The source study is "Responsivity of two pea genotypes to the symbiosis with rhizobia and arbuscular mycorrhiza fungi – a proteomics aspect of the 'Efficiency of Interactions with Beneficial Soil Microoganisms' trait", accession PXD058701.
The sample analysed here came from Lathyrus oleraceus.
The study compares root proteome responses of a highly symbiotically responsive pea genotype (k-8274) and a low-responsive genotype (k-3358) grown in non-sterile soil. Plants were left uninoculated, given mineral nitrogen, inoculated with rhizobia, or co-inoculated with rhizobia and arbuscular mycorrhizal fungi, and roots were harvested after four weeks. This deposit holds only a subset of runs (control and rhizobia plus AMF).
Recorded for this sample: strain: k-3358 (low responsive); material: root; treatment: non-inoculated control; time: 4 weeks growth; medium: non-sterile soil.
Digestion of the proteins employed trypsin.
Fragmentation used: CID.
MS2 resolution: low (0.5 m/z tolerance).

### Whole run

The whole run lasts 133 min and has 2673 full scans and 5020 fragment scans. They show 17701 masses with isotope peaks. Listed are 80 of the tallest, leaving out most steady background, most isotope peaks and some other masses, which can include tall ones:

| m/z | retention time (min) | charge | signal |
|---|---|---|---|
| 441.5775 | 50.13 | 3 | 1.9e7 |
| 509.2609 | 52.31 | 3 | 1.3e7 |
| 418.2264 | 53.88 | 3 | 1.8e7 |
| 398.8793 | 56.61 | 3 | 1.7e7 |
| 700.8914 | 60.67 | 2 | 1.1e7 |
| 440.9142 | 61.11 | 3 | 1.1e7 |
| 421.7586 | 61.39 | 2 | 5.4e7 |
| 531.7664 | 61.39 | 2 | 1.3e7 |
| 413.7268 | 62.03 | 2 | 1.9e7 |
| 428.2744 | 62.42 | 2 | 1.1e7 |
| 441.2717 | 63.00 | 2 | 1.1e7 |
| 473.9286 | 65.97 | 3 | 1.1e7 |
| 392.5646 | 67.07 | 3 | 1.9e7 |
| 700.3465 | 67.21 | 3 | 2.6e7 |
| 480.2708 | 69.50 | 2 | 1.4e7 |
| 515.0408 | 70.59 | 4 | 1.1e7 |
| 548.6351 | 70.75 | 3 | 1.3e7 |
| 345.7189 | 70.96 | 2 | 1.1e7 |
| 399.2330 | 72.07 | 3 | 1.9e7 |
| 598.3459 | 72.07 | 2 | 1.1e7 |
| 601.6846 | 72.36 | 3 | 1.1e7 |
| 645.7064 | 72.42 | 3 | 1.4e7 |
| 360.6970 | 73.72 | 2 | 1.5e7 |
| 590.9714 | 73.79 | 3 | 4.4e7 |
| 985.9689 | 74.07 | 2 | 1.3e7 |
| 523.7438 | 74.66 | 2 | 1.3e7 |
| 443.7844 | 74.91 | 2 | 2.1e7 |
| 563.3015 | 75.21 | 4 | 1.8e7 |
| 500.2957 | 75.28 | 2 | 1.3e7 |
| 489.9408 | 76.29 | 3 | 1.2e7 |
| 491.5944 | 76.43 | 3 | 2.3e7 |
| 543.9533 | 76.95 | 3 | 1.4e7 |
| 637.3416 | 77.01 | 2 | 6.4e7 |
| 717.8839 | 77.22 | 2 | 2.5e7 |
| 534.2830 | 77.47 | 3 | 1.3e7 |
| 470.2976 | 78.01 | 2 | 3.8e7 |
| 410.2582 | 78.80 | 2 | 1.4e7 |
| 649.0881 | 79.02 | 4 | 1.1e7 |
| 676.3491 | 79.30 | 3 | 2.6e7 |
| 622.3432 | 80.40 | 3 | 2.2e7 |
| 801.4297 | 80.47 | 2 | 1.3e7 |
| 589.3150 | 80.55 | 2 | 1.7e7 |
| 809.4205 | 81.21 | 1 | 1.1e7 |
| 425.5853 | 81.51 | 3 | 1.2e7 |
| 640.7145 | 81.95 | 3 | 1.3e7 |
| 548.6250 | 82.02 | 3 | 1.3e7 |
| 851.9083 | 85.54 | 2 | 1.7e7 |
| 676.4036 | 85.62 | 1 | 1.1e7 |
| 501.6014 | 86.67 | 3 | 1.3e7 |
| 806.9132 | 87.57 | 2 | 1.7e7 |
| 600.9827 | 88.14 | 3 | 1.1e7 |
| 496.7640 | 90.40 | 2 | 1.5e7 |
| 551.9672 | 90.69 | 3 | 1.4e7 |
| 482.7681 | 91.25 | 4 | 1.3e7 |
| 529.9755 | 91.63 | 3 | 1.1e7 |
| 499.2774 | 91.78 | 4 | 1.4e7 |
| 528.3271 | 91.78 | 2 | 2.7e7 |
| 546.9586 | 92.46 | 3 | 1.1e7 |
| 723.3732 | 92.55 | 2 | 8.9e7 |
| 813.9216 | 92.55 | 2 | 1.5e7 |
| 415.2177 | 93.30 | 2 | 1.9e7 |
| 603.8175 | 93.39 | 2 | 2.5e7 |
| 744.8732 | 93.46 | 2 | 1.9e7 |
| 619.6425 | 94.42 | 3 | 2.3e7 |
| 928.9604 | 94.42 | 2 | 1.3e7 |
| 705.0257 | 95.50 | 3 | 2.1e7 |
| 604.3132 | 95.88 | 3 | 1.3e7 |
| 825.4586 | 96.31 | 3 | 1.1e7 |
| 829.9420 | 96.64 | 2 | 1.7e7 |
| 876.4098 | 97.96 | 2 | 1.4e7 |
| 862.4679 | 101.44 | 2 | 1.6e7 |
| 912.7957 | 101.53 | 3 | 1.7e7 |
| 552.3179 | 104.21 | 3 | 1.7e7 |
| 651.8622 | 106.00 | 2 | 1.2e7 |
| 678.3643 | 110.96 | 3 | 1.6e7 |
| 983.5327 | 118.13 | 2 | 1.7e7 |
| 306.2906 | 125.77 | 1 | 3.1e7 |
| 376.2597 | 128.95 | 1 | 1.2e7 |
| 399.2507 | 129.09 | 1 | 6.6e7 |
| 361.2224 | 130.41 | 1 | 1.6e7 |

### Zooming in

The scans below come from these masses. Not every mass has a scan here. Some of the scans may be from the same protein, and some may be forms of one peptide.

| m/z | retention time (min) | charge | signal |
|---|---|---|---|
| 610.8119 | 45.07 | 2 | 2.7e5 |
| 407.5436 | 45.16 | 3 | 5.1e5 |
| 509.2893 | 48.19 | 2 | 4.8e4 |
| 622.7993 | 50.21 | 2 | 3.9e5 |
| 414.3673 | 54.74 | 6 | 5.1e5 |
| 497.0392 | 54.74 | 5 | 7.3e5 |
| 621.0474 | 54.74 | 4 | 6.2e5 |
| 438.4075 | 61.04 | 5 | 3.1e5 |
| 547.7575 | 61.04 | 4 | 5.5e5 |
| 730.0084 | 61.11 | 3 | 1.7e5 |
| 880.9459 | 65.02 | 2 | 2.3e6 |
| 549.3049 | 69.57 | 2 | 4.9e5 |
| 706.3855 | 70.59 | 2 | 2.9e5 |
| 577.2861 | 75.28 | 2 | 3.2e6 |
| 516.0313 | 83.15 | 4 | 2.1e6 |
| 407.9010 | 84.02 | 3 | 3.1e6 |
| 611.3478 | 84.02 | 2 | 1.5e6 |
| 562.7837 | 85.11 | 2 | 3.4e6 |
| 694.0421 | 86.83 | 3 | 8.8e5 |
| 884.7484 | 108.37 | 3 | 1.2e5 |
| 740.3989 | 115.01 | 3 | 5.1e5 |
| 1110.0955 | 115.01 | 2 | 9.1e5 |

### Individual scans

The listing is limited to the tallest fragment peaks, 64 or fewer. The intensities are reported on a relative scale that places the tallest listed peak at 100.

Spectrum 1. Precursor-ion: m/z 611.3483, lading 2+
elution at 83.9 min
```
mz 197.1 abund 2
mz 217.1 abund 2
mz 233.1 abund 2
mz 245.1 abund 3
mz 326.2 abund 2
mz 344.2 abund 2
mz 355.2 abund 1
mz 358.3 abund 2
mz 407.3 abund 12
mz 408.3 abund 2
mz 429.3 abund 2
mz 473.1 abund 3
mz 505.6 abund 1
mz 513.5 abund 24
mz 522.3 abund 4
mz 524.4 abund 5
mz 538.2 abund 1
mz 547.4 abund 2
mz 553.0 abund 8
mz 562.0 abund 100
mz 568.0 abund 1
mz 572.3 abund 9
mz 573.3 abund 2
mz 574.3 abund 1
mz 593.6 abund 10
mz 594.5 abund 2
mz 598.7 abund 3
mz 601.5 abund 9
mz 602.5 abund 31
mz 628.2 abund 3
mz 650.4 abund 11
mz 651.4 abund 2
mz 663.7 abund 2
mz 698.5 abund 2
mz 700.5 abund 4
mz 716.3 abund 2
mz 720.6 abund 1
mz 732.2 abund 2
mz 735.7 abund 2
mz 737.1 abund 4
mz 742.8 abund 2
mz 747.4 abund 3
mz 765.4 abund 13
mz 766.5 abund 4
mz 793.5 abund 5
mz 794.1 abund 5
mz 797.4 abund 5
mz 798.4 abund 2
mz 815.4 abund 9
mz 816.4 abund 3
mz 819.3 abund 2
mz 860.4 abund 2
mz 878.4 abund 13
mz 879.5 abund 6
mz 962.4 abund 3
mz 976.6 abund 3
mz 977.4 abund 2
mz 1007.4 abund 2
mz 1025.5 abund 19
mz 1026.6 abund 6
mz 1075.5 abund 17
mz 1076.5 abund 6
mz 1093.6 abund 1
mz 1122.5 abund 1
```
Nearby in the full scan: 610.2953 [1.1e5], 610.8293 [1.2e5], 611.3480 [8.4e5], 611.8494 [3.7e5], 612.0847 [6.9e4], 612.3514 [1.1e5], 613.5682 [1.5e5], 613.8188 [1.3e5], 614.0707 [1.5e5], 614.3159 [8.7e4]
Peak annotations:
562.0 → y9^2
602.5 → precursor-18^2
513.5 → y8^2
1025.5 → y8
1075.5 → b9
765.4 → y6
878.4 → y7
407.3 → y3
650.4 → y5
572.3 → b5
815.4 → b7
1026.6 → y8 13C
1076.5 → b9 13C
879.5 → y7 13C
797.4 → b7-18
522.3 → y4
766.5 → y6 13C
700.5 → b6
962.4 → b8
747.4 → y6-18
816.4 → b7 13C
651.4 → y5 13C
860.4 → y7-18
573.3 → b5 13C
408.3 → y3 13C
Proposed peptide: VPFLDKDFIK
How sure: 0.99

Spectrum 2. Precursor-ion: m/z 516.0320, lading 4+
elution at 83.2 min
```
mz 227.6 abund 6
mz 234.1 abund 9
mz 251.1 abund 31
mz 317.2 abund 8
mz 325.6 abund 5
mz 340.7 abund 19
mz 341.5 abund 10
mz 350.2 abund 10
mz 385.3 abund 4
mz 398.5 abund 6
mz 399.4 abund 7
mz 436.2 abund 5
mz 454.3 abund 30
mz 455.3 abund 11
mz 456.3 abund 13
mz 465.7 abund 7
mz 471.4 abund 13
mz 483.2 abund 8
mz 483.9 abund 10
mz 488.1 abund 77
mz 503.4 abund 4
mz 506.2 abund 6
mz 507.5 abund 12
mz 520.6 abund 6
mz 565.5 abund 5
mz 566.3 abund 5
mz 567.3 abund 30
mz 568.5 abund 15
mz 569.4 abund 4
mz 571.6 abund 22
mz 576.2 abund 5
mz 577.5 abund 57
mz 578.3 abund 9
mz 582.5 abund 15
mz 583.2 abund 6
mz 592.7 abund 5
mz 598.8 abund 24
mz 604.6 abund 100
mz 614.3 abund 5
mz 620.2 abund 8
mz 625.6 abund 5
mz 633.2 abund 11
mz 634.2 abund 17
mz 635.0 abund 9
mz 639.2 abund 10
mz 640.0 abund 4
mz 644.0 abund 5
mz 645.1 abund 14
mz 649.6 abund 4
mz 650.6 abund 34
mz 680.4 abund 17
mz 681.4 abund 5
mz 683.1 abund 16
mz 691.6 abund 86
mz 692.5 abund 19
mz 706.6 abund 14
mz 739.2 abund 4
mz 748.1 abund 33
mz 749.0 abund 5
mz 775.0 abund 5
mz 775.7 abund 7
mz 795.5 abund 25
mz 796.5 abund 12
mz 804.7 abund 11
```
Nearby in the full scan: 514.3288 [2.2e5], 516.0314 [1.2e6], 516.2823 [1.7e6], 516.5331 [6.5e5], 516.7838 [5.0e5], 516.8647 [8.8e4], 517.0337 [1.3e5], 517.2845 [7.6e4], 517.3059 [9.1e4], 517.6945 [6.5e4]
Peak annotations:
604.6 → y15^3
691.6 → b11^2
577.5 → b9^2
748.1 → b12^2
251.1 → b2
454.3 → y4
567.3 → y5
795.5 → y7 or b13-18^2
571.6 → y14^3
340.7 → y6^2
680.4 → y6
706.6 → y12^2
456.3 → b7^2
804.7 → b13^2
455.3 → y4 13C
350.2 → b3
317.2 → y3
227.6 → y4^2
681.4 → y6 13C
436.2 → y4-18
775.0 → y13^2
325.6 → b5^2
Proposed peptide: IHVYHFNQNLDLLHIGK
How sure: 0.99

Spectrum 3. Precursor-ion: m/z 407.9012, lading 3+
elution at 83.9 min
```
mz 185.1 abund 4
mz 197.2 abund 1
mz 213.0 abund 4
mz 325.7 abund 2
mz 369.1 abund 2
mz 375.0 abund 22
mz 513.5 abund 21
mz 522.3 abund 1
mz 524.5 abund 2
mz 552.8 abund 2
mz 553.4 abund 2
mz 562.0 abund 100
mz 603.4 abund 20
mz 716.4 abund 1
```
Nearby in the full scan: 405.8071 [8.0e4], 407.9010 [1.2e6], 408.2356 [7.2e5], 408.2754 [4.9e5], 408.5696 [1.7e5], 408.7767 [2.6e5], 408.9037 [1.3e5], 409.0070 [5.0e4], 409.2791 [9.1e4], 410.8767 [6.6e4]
The same neutral mass as scan 1, at another charge and at about the same time. Recurring here: that scan's y4, y8^2 and y9^2.
Peak annotations:
562.0 → y9^2
375.0 → y9^3 or y6-17^2
513.5 → y8^2
552.8 → y9-18^2
197.2 → b2
522.3 → y4
Proposed peptide: VPFLDKDFIK
How sure: 0.90

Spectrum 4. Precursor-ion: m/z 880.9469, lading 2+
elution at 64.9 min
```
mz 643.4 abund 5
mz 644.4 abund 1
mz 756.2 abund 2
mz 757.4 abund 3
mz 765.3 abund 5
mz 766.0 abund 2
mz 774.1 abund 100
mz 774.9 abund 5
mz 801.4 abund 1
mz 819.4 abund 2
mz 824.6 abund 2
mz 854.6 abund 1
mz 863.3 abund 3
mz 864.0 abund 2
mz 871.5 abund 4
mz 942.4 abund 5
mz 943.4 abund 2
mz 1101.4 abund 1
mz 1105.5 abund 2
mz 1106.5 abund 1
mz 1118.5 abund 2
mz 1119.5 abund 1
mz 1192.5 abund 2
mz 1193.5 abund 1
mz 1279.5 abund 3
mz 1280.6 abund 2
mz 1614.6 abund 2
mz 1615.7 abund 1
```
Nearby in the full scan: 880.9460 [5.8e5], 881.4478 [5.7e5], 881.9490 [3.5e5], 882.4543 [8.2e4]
Peak annotations:
774.1 → y15^2
942.4 → y9
643.4 → y6
871.5 → y8
1279.5 → y12
757.4 → y7
1192.5 → y11
1105.5 → y10
1118.5 → b11
1280.6 → y12 13C
943.4 → y9 13C
819.4 → b8
644.4 → y6 13C
1119.5 → b11 13C
1193.5 → y11 13C
1106.5 → y10 13C
1101.4 → b11-17
Proposed peptide: ITPGLSSYANNPEQAAK
How sure: 0.99

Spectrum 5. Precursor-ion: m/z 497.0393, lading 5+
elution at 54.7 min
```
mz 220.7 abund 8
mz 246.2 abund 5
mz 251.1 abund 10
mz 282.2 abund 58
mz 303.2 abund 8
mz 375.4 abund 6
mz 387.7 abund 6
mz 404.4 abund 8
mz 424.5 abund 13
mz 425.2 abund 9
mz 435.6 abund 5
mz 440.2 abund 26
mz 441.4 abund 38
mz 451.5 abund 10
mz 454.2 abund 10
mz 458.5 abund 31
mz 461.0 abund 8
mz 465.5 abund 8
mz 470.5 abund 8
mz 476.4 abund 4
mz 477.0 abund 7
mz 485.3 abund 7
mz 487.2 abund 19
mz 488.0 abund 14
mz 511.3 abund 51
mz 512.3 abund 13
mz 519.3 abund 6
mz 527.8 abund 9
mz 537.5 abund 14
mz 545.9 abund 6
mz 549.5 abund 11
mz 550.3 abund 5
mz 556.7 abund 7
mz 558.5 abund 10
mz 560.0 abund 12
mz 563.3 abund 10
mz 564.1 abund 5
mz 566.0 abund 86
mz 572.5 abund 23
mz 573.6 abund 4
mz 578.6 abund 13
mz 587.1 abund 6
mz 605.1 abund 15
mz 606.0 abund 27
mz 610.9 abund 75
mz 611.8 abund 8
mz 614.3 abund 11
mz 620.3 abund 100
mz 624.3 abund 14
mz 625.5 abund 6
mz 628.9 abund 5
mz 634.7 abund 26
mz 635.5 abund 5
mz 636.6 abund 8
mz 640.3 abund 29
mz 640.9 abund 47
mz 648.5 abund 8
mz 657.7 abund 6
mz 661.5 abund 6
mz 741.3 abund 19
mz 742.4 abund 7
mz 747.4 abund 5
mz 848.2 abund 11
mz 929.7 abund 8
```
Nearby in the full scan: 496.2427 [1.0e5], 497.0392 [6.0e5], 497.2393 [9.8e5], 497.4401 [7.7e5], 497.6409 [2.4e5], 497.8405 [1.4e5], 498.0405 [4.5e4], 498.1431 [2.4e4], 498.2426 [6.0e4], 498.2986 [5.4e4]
Peak annotations:
620.3 → b16^3
566.0 → b15^3
282.2 → b5^2
511.3 → y4
606.0 → y10^2
440.2 → y3
572.5 → b10^2
624.3 → y5
537.5 → y9^2
578.6 → y15^3
512.3 → y4 13C
549.5 → y14^3
848.2 → b15^2
451.5 → y7^2
563.3 → b5
527.8 → b14^3
303.2 → y2
929.7 → b16^2
220.7 → y3^2
636.6 → b11^2
375.4 → b6^2
625.5 → y5 13C
564.1 → b5 13C
Proposed peptide: HRGPDWSGLHQHGDNYLAHQR
How sure: 0.99

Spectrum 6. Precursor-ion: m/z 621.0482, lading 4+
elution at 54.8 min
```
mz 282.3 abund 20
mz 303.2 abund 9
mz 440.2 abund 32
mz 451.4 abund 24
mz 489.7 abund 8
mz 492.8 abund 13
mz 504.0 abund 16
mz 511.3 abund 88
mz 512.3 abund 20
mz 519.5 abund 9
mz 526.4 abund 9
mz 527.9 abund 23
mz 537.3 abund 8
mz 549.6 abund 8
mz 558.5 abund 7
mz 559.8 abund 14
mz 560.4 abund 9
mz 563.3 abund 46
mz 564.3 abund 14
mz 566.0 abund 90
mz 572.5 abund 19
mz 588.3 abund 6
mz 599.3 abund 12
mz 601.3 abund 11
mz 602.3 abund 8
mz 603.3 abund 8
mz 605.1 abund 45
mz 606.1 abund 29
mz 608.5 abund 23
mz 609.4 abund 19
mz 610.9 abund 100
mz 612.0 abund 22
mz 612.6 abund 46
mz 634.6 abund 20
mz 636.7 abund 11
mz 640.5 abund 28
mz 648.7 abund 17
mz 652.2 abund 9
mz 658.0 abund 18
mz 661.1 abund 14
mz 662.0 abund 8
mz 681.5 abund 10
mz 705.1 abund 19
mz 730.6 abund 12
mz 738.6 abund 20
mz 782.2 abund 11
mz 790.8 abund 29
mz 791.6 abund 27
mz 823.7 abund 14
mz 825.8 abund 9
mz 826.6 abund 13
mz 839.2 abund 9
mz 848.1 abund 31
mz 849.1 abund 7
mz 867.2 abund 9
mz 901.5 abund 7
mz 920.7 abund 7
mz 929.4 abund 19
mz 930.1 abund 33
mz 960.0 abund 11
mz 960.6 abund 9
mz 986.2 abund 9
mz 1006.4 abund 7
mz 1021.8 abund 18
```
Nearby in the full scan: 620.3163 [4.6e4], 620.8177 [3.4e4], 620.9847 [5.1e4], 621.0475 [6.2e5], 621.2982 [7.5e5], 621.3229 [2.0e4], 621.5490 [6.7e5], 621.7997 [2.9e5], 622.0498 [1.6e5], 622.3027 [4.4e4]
The same neutral mass as scan 5, in a different charge state and at about the same time. Recurring here: that scan's b11^2, b15^2, b15^3, b16^2, y2, y3, y4 and y7^2.
Peak annotations:
566.0 → b15^3
511.3 → y4
563.3 → b5
440.2 → y3
848.1 → b15^2
790.8 → b14^2
640.5 → y16^3
451.4 → y7^2
512.3 → y4 13C
282.3 → b5^2
738.6 → y12^2
705.1 → b12^2
572.5 → b10^2
929.4 → b16^2
1021.8 → b18^2
504.0 → b9^2
564.3 → b5 13C
823.7 → y14^2
492.8 → y12^3
636.7 → b11^2
960.0 → y16^2
986.2 → b17^2
867.2 → y15^2
303.2 → y2
901.5 → y7
1006.4 → b9
Proposed peptide: HRGPDWSGLHQHGDNYLAHQR
How sure: 0.99

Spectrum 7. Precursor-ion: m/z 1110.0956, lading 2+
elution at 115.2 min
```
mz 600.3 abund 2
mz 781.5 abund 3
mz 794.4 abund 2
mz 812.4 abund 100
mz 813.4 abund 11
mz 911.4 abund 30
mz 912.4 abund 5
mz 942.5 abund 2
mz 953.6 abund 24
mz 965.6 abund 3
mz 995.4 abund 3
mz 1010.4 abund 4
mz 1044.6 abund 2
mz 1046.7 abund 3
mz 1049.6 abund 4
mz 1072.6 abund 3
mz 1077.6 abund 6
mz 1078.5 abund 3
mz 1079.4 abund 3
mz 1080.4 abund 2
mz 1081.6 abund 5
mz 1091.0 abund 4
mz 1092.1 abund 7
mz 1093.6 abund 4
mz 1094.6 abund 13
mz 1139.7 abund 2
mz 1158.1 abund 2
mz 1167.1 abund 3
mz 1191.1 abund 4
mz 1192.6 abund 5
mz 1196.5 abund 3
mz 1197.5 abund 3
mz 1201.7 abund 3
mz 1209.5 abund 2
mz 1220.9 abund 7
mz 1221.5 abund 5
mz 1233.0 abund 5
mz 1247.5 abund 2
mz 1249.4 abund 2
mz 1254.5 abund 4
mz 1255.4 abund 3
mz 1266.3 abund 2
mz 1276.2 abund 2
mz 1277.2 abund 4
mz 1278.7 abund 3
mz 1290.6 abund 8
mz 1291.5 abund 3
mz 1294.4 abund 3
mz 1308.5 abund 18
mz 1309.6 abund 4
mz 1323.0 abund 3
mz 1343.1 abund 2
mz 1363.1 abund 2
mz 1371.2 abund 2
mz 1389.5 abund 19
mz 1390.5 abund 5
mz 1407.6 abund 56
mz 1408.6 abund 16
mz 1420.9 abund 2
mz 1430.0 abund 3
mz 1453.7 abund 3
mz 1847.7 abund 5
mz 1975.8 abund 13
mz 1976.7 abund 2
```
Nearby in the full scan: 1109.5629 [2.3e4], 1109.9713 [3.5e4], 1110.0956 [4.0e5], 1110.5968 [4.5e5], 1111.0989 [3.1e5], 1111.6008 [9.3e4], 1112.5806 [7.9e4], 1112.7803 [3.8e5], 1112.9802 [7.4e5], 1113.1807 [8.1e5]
Peak annotations:
812.4 → y7
1407.6 → b13
911.4 → y8
953.6 → y17^2
1389.5 → b13-18
1308.5 → b12
1408.6 → b13 13C
1975.8 → b18
1094.6 → b10
813.4 → y7 13C
1290.6 → b12-18
1847.7 → b17
912.4 → y8 13C
1254.5 → y11
1010.4 → y9
1309.6 → b12 13C
1453.7 → y13
965.6 → b9
1255.4 → y11 13C
600.3 → y5
1976.7 → b18 13C
1209.5 → b11
794.4 → y7-18
Proposed peptide: SLIPLLEQAEDVVPDDLQPK
How sure: 0.99

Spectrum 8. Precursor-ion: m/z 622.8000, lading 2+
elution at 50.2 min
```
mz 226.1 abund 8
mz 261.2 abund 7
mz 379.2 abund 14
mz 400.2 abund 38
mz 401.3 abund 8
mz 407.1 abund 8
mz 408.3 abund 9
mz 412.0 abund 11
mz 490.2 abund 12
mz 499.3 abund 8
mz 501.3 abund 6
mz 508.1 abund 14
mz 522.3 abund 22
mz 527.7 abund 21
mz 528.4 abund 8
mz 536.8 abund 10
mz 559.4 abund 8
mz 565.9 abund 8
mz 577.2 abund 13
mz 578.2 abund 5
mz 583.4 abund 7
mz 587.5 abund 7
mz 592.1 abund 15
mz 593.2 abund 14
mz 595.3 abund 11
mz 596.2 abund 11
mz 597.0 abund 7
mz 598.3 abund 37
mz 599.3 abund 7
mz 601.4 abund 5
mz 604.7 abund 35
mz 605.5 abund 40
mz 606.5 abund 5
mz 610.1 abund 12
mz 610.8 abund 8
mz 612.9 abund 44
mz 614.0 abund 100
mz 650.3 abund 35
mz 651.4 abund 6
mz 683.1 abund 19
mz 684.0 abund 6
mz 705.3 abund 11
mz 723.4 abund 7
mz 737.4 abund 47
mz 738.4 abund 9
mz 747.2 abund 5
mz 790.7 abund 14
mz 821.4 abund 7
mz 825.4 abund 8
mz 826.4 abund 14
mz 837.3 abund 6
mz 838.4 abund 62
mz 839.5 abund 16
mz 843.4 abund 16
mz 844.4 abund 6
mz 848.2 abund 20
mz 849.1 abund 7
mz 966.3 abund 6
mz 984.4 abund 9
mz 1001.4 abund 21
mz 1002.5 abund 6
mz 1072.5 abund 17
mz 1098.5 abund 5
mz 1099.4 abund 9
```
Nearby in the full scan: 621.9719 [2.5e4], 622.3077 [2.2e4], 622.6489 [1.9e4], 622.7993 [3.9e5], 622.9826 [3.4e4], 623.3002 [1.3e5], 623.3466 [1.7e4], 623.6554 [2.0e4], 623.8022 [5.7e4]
Peak annotations:
614.0 → precursor-18^2
838.4 → y8
737.4 → y7
650.3 → y6
522.3 → y4
1001.4 → y9
1072.5 → y10
839.5 → y8 13C
379.2 → a4
508.1 → b5
577.2 → b6-18
490.2 → b5-18
705.3 → b8-18
595.3 → b6
536.8 → y10^2
984.4 → b10
738.4 → y7 13C
408.3 → y3
407.1 → b4
226.1 → b3-18
261.2 → y2
723.4 → b8
821.4 → y8-17
587.5 → y11^2
1002.5 → y9 13C
501.3 → y9^2
966.3 → b10-18
837.3 → b9
651.4 → y6 13C
1098.5 → b11
578.2 → b6-18 13C
Proposed peptide: ATAYTSGANFNK
How sure: 0.99

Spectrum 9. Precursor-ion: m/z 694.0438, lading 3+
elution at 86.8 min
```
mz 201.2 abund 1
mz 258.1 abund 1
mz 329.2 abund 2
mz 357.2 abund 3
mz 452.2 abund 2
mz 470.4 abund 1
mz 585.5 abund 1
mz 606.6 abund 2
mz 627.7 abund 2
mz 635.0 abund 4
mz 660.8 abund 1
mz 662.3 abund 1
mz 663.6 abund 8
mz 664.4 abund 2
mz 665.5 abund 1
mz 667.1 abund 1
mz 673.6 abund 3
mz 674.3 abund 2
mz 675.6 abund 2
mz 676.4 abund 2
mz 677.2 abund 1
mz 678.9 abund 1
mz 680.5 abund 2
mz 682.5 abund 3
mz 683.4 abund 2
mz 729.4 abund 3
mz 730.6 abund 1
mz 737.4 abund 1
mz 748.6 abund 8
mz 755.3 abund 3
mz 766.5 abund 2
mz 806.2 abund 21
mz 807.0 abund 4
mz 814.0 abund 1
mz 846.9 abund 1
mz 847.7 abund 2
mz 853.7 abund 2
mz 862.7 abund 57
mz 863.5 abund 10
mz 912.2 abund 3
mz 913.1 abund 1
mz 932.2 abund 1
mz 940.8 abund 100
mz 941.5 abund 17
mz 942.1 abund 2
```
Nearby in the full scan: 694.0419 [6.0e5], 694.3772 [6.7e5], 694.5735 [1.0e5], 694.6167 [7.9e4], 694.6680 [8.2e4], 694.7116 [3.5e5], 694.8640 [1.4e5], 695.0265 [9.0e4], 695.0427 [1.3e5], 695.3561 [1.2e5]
Peak annotations:
940.8 → y19^2
862.7 → y17^2
806.2 → y16^2
748.6 → y15^2
663.6 → y13^2
635.0 → y12^2
912.2 → y18^2
755.3 → b8
357.2 → b4
627.7 → y19^3
329.2 → a4
680.5 → b7-18
Proposed peptide: TVGVIDLGGGSVQMAYAVSKK
How sure: 0.90

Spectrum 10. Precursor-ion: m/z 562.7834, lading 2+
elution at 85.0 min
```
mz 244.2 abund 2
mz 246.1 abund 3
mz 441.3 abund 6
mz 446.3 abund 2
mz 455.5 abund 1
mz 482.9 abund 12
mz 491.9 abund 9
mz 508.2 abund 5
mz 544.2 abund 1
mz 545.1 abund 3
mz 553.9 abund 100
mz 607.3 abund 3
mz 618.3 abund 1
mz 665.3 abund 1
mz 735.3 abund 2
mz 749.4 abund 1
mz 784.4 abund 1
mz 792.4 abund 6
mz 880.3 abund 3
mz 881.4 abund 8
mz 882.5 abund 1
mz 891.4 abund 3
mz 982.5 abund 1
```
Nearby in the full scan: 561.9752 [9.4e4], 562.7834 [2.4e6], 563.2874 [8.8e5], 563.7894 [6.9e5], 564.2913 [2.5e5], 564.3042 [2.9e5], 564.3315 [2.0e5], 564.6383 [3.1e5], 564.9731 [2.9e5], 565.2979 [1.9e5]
Peak annotations:
553.9 → precursor-18^2
482.9 → y8-18^2
491.9 → y8^2
881.4 → y7
441.3 → y7^2
882.5 → y7 13C
Proposed peptide: AATPMFLMSR
How sure: 0.90

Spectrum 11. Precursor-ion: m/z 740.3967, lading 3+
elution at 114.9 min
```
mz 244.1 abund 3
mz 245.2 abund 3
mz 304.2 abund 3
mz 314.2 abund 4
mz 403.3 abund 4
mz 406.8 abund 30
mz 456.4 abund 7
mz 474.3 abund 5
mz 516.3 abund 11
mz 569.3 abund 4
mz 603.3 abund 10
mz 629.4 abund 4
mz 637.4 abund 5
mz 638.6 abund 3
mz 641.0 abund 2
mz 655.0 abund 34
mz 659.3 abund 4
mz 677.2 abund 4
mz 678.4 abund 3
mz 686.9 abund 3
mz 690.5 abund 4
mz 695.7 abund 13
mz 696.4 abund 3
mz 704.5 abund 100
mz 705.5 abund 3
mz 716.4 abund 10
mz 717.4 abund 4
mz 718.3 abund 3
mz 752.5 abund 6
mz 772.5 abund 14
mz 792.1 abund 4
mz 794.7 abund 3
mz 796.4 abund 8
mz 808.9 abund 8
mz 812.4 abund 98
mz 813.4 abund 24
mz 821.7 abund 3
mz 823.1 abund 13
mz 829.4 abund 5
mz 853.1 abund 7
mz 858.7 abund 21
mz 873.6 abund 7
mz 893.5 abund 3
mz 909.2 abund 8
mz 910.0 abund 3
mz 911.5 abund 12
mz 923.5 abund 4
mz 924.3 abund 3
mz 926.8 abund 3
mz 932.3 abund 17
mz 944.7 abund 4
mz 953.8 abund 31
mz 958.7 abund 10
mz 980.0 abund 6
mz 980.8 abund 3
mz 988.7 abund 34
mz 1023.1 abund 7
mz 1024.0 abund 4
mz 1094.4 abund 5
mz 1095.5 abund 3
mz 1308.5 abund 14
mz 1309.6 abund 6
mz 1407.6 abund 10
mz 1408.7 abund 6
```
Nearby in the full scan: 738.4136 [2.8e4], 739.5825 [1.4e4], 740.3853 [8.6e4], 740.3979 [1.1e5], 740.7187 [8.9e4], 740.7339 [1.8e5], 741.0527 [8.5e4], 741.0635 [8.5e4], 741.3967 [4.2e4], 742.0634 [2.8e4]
The same neutral mass as scan 7, at another charge and at about the same time. Shared peaks include that scan's b10, b12, b13, y7, y8 and y17^2.
Peak annotations:
704.5 → b13^2
812.4 → y7
988.7 → b18^2
655.0 → b12^2
953.8 → y17^2
406.8 → y7^2
813.4 → y7 13C
1308.5 → b12
695.7 → b13-18^2 or b13-17^2
911.5 → y8
1407.6 → b13
1408.7 → b13 13C
1309.6 → b12 13C
1094.4 → b10
637.4 → b6
314.2 → b3
1095.5 → b10 13C
244.1 → y2
Proposed peptide: SLIPLLEQAEDVVPDDLQPK
How sure: 0.90

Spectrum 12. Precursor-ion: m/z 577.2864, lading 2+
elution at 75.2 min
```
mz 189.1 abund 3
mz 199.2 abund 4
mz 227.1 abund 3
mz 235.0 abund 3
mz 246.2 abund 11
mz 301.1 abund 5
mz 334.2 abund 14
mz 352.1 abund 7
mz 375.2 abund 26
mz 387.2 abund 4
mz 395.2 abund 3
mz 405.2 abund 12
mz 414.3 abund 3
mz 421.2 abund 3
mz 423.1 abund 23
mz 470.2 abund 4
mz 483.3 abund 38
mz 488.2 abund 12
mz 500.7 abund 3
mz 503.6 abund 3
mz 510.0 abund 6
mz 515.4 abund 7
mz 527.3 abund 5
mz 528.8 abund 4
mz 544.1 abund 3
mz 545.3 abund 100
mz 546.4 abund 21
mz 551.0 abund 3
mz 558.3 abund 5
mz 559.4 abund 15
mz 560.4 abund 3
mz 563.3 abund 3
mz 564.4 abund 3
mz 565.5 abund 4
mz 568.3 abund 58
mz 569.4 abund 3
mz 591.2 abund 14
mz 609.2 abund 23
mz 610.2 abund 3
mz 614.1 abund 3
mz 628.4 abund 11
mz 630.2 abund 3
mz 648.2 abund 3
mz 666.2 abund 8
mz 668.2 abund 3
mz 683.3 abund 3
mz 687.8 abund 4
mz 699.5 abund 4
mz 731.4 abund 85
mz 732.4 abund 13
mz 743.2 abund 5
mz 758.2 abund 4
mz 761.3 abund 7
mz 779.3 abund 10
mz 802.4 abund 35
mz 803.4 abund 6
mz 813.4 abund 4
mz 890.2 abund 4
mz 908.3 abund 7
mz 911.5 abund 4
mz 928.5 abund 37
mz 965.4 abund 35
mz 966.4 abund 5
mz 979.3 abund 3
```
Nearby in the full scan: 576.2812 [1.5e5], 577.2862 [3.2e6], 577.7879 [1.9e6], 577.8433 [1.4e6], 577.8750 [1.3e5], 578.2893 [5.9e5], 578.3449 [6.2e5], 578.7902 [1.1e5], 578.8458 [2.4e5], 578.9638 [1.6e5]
Peak annotations:
545.3 → y5
731.4 → y6
568.3 → precursor-18^2
483.3 → y8^2
802.4 → y7
965.4 → y8
375.2 → y3
609.2 → b5
423.1 → b4
546.4 → y5 13C
591.2 → b5-18
334.2 → b3-18
732.4 → y6 13C
488.2 → y4
405.2 → b4-18
246.2 → y2
779.3 → b7
666.2 → b6
761.3 → b7-18
352.1 → b3
803.4 → y7 13C
966.4 → y8 13C
527.3 → y5-18
470.2 → y4-18
648.2 → b6-18
610.2 → b5 13C
189.1 → b2
395.2 → a4
Proposed peptide: STYAWGLEAR
How sure: 0.99

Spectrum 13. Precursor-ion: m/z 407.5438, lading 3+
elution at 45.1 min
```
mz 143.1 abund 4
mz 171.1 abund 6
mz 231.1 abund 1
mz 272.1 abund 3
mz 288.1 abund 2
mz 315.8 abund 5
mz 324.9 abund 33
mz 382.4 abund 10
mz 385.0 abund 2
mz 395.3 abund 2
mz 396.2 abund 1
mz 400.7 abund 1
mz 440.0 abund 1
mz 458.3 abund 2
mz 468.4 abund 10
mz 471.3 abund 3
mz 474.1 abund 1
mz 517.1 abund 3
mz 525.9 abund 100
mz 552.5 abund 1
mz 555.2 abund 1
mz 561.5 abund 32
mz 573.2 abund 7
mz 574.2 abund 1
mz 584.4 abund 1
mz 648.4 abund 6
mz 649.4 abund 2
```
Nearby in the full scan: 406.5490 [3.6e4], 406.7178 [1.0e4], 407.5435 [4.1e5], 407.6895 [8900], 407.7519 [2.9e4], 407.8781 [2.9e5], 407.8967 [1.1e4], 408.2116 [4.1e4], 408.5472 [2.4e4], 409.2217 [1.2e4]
Peak annotations:
525.9 → y9^2
324.9 → y5^2
561.5 → y10^2
468.4 → y8^2
382.4 → y6^2
573.2 → b6
171.1 → b2
648.4 → y5
315.8 → y5-18^2
143.1 → a2
649.4 → y5 13C
574.2 → b6 13C
Proposed peptide: VADGDDPYIKK
How sure: 0.50
Alternative assignments: VADGDDPYLKK (prob. 0.50)

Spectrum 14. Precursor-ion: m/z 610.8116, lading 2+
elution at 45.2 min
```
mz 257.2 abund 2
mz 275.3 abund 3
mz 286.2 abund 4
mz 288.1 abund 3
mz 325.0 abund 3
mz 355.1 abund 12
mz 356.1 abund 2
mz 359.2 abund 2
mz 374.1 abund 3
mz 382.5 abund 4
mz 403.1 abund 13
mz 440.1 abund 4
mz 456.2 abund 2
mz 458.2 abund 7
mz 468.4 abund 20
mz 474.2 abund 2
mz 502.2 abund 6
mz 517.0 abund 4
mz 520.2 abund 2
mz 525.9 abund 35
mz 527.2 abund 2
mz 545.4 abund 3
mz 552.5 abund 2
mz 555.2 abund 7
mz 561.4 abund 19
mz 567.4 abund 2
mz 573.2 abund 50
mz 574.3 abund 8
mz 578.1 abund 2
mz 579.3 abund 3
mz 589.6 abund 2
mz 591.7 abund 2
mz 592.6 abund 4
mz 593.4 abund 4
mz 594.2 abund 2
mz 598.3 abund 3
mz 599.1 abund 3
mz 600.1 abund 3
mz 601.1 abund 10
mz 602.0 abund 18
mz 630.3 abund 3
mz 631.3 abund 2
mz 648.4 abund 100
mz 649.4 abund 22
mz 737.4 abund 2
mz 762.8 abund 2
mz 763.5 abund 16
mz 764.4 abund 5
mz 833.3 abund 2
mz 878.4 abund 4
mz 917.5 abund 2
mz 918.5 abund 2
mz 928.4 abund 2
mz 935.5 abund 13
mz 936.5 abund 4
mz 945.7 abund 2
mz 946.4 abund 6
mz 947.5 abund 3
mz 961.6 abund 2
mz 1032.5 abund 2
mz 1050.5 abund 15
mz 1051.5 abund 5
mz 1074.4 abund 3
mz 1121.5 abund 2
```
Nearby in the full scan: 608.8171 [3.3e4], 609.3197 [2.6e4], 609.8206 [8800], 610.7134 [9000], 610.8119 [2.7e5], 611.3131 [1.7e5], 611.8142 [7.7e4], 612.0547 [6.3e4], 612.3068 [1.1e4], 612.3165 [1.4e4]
Peak annotations:
648.4 → y5
573.2 → b6
525.9 → y9^2
649.4 → y5 13C
468.4 → y8^2
561.4 → y10^2
602.0 → precursor-18^2
763.5 → y6
1050.5 → y9
935.5 → y8
574.3 → b6 13C
555.2 → b6-18
458.2 → b5
946.4 → b9
1051.5 → y9 13C
764.4 → y6 13C
286.2 → b3
936.5 → y8 13C
878.4 → y7
630.3 → y5-18
275.3 → y2
1074.4 → b10
947.5 → b9 13C
917.5 → y8-18
833.3 → b8
1032.5 → y9-18
1121.5 → y10
928.4 → b9-18
Proposed peptide: VADGDDPYIKK
How sure: 0.50
Alternative assignments: VADGDDPYLKK (prob. 0.50)

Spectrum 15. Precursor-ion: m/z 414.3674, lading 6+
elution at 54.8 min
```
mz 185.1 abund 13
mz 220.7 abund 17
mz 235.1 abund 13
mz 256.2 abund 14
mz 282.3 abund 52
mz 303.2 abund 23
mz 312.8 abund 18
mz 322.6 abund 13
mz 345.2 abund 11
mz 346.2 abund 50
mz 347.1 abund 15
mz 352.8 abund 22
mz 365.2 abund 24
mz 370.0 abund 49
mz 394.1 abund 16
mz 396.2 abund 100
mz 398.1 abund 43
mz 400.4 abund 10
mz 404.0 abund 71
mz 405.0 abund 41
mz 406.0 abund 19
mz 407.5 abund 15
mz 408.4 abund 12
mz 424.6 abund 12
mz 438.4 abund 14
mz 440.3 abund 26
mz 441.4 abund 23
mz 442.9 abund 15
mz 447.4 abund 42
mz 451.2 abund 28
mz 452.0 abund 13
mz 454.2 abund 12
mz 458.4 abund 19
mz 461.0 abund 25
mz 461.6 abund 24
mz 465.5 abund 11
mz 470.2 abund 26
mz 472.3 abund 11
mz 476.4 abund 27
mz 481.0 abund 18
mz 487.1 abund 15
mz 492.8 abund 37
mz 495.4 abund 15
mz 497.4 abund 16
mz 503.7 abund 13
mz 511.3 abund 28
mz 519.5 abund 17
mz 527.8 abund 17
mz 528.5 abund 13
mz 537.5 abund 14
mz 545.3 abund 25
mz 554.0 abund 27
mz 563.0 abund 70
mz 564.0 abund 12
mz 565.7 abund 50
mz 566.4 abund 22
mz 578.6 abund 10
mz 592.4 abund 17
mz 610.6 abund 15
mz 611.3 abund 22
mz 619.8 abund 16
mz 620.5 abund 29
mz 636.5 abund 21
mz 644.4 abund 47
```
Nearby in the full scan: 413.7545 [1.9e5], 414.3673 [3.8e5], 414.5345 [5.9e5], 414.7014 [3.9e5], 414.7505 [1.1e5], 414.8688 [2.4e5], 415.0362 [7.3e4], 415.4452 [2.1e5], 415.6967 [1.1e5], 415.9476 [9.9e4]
The same neutral mass as scan 5, in a different charge state and at about the same time. Shared peaks include that scan's b5^2, b11^2, b15^3, y2, y3 and y4.
Peak annotations:
282.3 → b5^2
565.7 → b15^3
492.8 → y12^3
511.3 → y4
440.3 → y3
303.2 → y2
636.5 → b11^2
Proposed peptide: HRGPDWSGLHQHGDNYLAHQR
How sure: 0.99

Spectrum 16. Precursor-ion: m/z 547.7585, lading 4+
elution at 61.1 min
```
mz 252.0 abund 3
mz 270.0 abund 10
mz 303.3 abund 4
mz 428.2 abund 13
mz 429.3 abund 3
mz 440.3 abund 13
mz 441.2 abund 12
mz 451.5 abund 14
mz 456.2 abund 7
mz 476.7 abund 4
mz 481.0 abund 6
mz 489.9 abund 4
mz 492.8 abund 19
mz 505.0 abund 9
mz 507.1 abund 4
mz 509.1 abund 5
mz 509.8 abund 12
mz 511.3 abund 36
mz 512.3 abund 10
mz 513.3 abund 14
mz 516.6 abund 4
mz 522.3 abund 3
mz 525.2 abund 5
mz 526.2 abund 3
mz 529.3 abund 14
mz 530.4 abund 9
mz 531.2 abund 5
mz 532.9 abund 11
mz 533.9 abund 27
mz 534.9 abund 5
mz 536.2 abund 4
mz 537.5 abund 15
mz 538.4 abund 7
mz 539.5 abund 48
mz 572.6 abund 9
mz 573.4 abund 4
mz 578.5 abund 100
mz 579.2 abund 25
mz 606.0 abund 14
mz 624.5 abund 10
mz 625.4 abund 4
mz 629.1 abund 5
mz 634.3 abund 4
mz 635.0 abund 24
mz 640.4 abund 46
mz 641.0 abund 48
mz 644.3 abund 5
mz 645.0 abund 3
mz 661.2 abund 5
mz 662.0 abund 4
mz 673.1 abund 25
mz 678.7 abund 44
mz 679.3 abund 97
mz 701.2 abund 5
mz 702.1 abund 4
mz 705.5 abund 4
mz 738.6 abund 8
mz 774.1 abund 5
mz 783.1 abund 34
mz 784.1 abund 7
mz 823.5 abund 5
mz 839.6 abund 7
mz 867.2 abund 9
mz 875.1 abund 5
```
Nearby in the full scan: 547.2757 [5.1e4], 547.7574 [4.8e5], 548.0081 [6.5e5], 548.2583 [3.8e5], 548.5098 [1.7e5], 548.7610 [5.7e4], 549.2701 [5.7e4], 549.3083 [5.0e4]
Relative to scan 5, this peptide measures about 293.16 Da lighter. Recurring here: that scan's y2, y3, y4, y5, y7^2, y9^2, y10^2 and y15^3. Shifted by that mass, divided by the ion's charge: scan 5's b5 to 270.0 (b3 here), b11^2 to 489.9 (b9^2 here), b16^2 to 783.1 (b14^2 here).
Peak annotations:
578.5 → y15^3
640.4 → y16^3
678.7 → y17^3
511.3 → y4
783.1 → b14^2
492.8 → y12^3
537.5 → y9^2
606.0 → y10^2
451.5 → y7^2
440.3 → y3
428.2 → a4
270.0 → b3
624.5 → y5
512.3 → y4 13C
867.2 → y15^2
738.6 → y12^2
456.2 → b4
839.6 → b15^2
644.3 → b12^2
823.5 → y14^2
875.1 → b16^2
525.2 → b5-18
625.4 → y5 13C
303.3 → y2
489.9 → b9^2
Proposed peptide: GPDWSGLHQHGDNYLAHQR
How sure: 0.99

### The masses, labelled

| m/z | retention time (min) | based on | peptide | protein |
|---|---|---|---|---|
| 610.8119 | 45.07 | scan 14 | VADGDDPYIKK (I or L uncertain) | Nucleoside-triphosphatase (P52914) |
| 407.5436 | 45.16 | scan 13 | VADGDDPYIKK (I or L uncertain) | Nucleoside-triphosphatase (P52914) |
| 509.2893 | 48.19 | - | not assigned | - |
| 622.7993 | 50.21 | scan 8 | ATAYTSGANFNK | Nucleoside-triphosphatase (P52914) |
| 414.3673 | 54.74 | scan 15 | HRGPDWSGLHQHGDNYLAHQR | AS1 |
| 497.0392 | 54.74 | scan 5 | HRGPDWSGLHQHGDNYLAHQR | AS1 |
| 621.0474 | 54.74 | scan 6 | HRGPDWSGLHQHGDNYLAHQR | AS1 |
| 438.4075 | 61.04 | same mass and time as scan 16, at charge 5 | GPDWSGLHQHGDNYLAHQR | AS1 |
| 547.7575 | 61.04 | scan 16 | GPDWSGLHQHGDNYLAHQR | AS1 |
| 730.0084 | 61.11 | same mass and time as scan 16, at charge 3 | GPDWSGLHQHGDNYLAHQR | AS1 |
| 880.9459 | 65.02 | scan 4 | ITPGLSSYANNPEQAAK | Nucleoside-triphosphatase (P52914) |
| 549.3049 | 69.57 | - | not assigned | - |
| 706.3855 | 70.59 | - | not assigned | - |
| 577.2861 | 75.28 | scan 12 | STYAWGLEAR | AS1 (or a close relative) |
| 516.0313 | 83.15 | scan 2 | IHVYHFNQNLDLLHIGK | Nucleoside-triphosphatase (P52914) |
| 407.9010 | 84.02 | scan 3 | VPFLDKDFIK | AS1 |
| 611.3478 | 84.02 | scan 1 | VPFLDKDFIK | AS1 |
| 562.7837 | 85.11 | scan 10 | AATPMFLMSR | AS1 |
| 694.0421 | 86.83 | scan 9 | TVGVIDLGGGSVQMAYAVSKK | Nucleoside-triphosphatase (P52914) |
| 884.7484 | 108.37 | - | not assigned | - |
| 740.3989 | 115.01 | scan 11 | SLIPLLEQAEDVVPDDLQPK | Nucleoside-triphosphatase (P52914) |
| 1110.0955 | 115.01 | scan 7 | SLIPLLEQAEDVVPDDLQPK | Nucleoside-triphosphatase (P52914) |

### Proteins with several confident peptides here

- Scans 1, 3, 5, 6, 10, 12, 15 and 16: 5 peptides of Asparagine synthetase, nodule [glutamine-hydrolyzing] (AS1, P19251). These scans cover residues 30-50, 321-330 and 387-406 of its 586 residues. 1 of the peptides could also come from a close relative.
- Scans 2, 4, 7, 8, 9, 11, 13 and 14: 6 peptides of Nucleoside-triphosphatase (P52914). These scans cover residues 57-73, 81-117, 190-210, 218-228 and 284-295 of its 455 residues.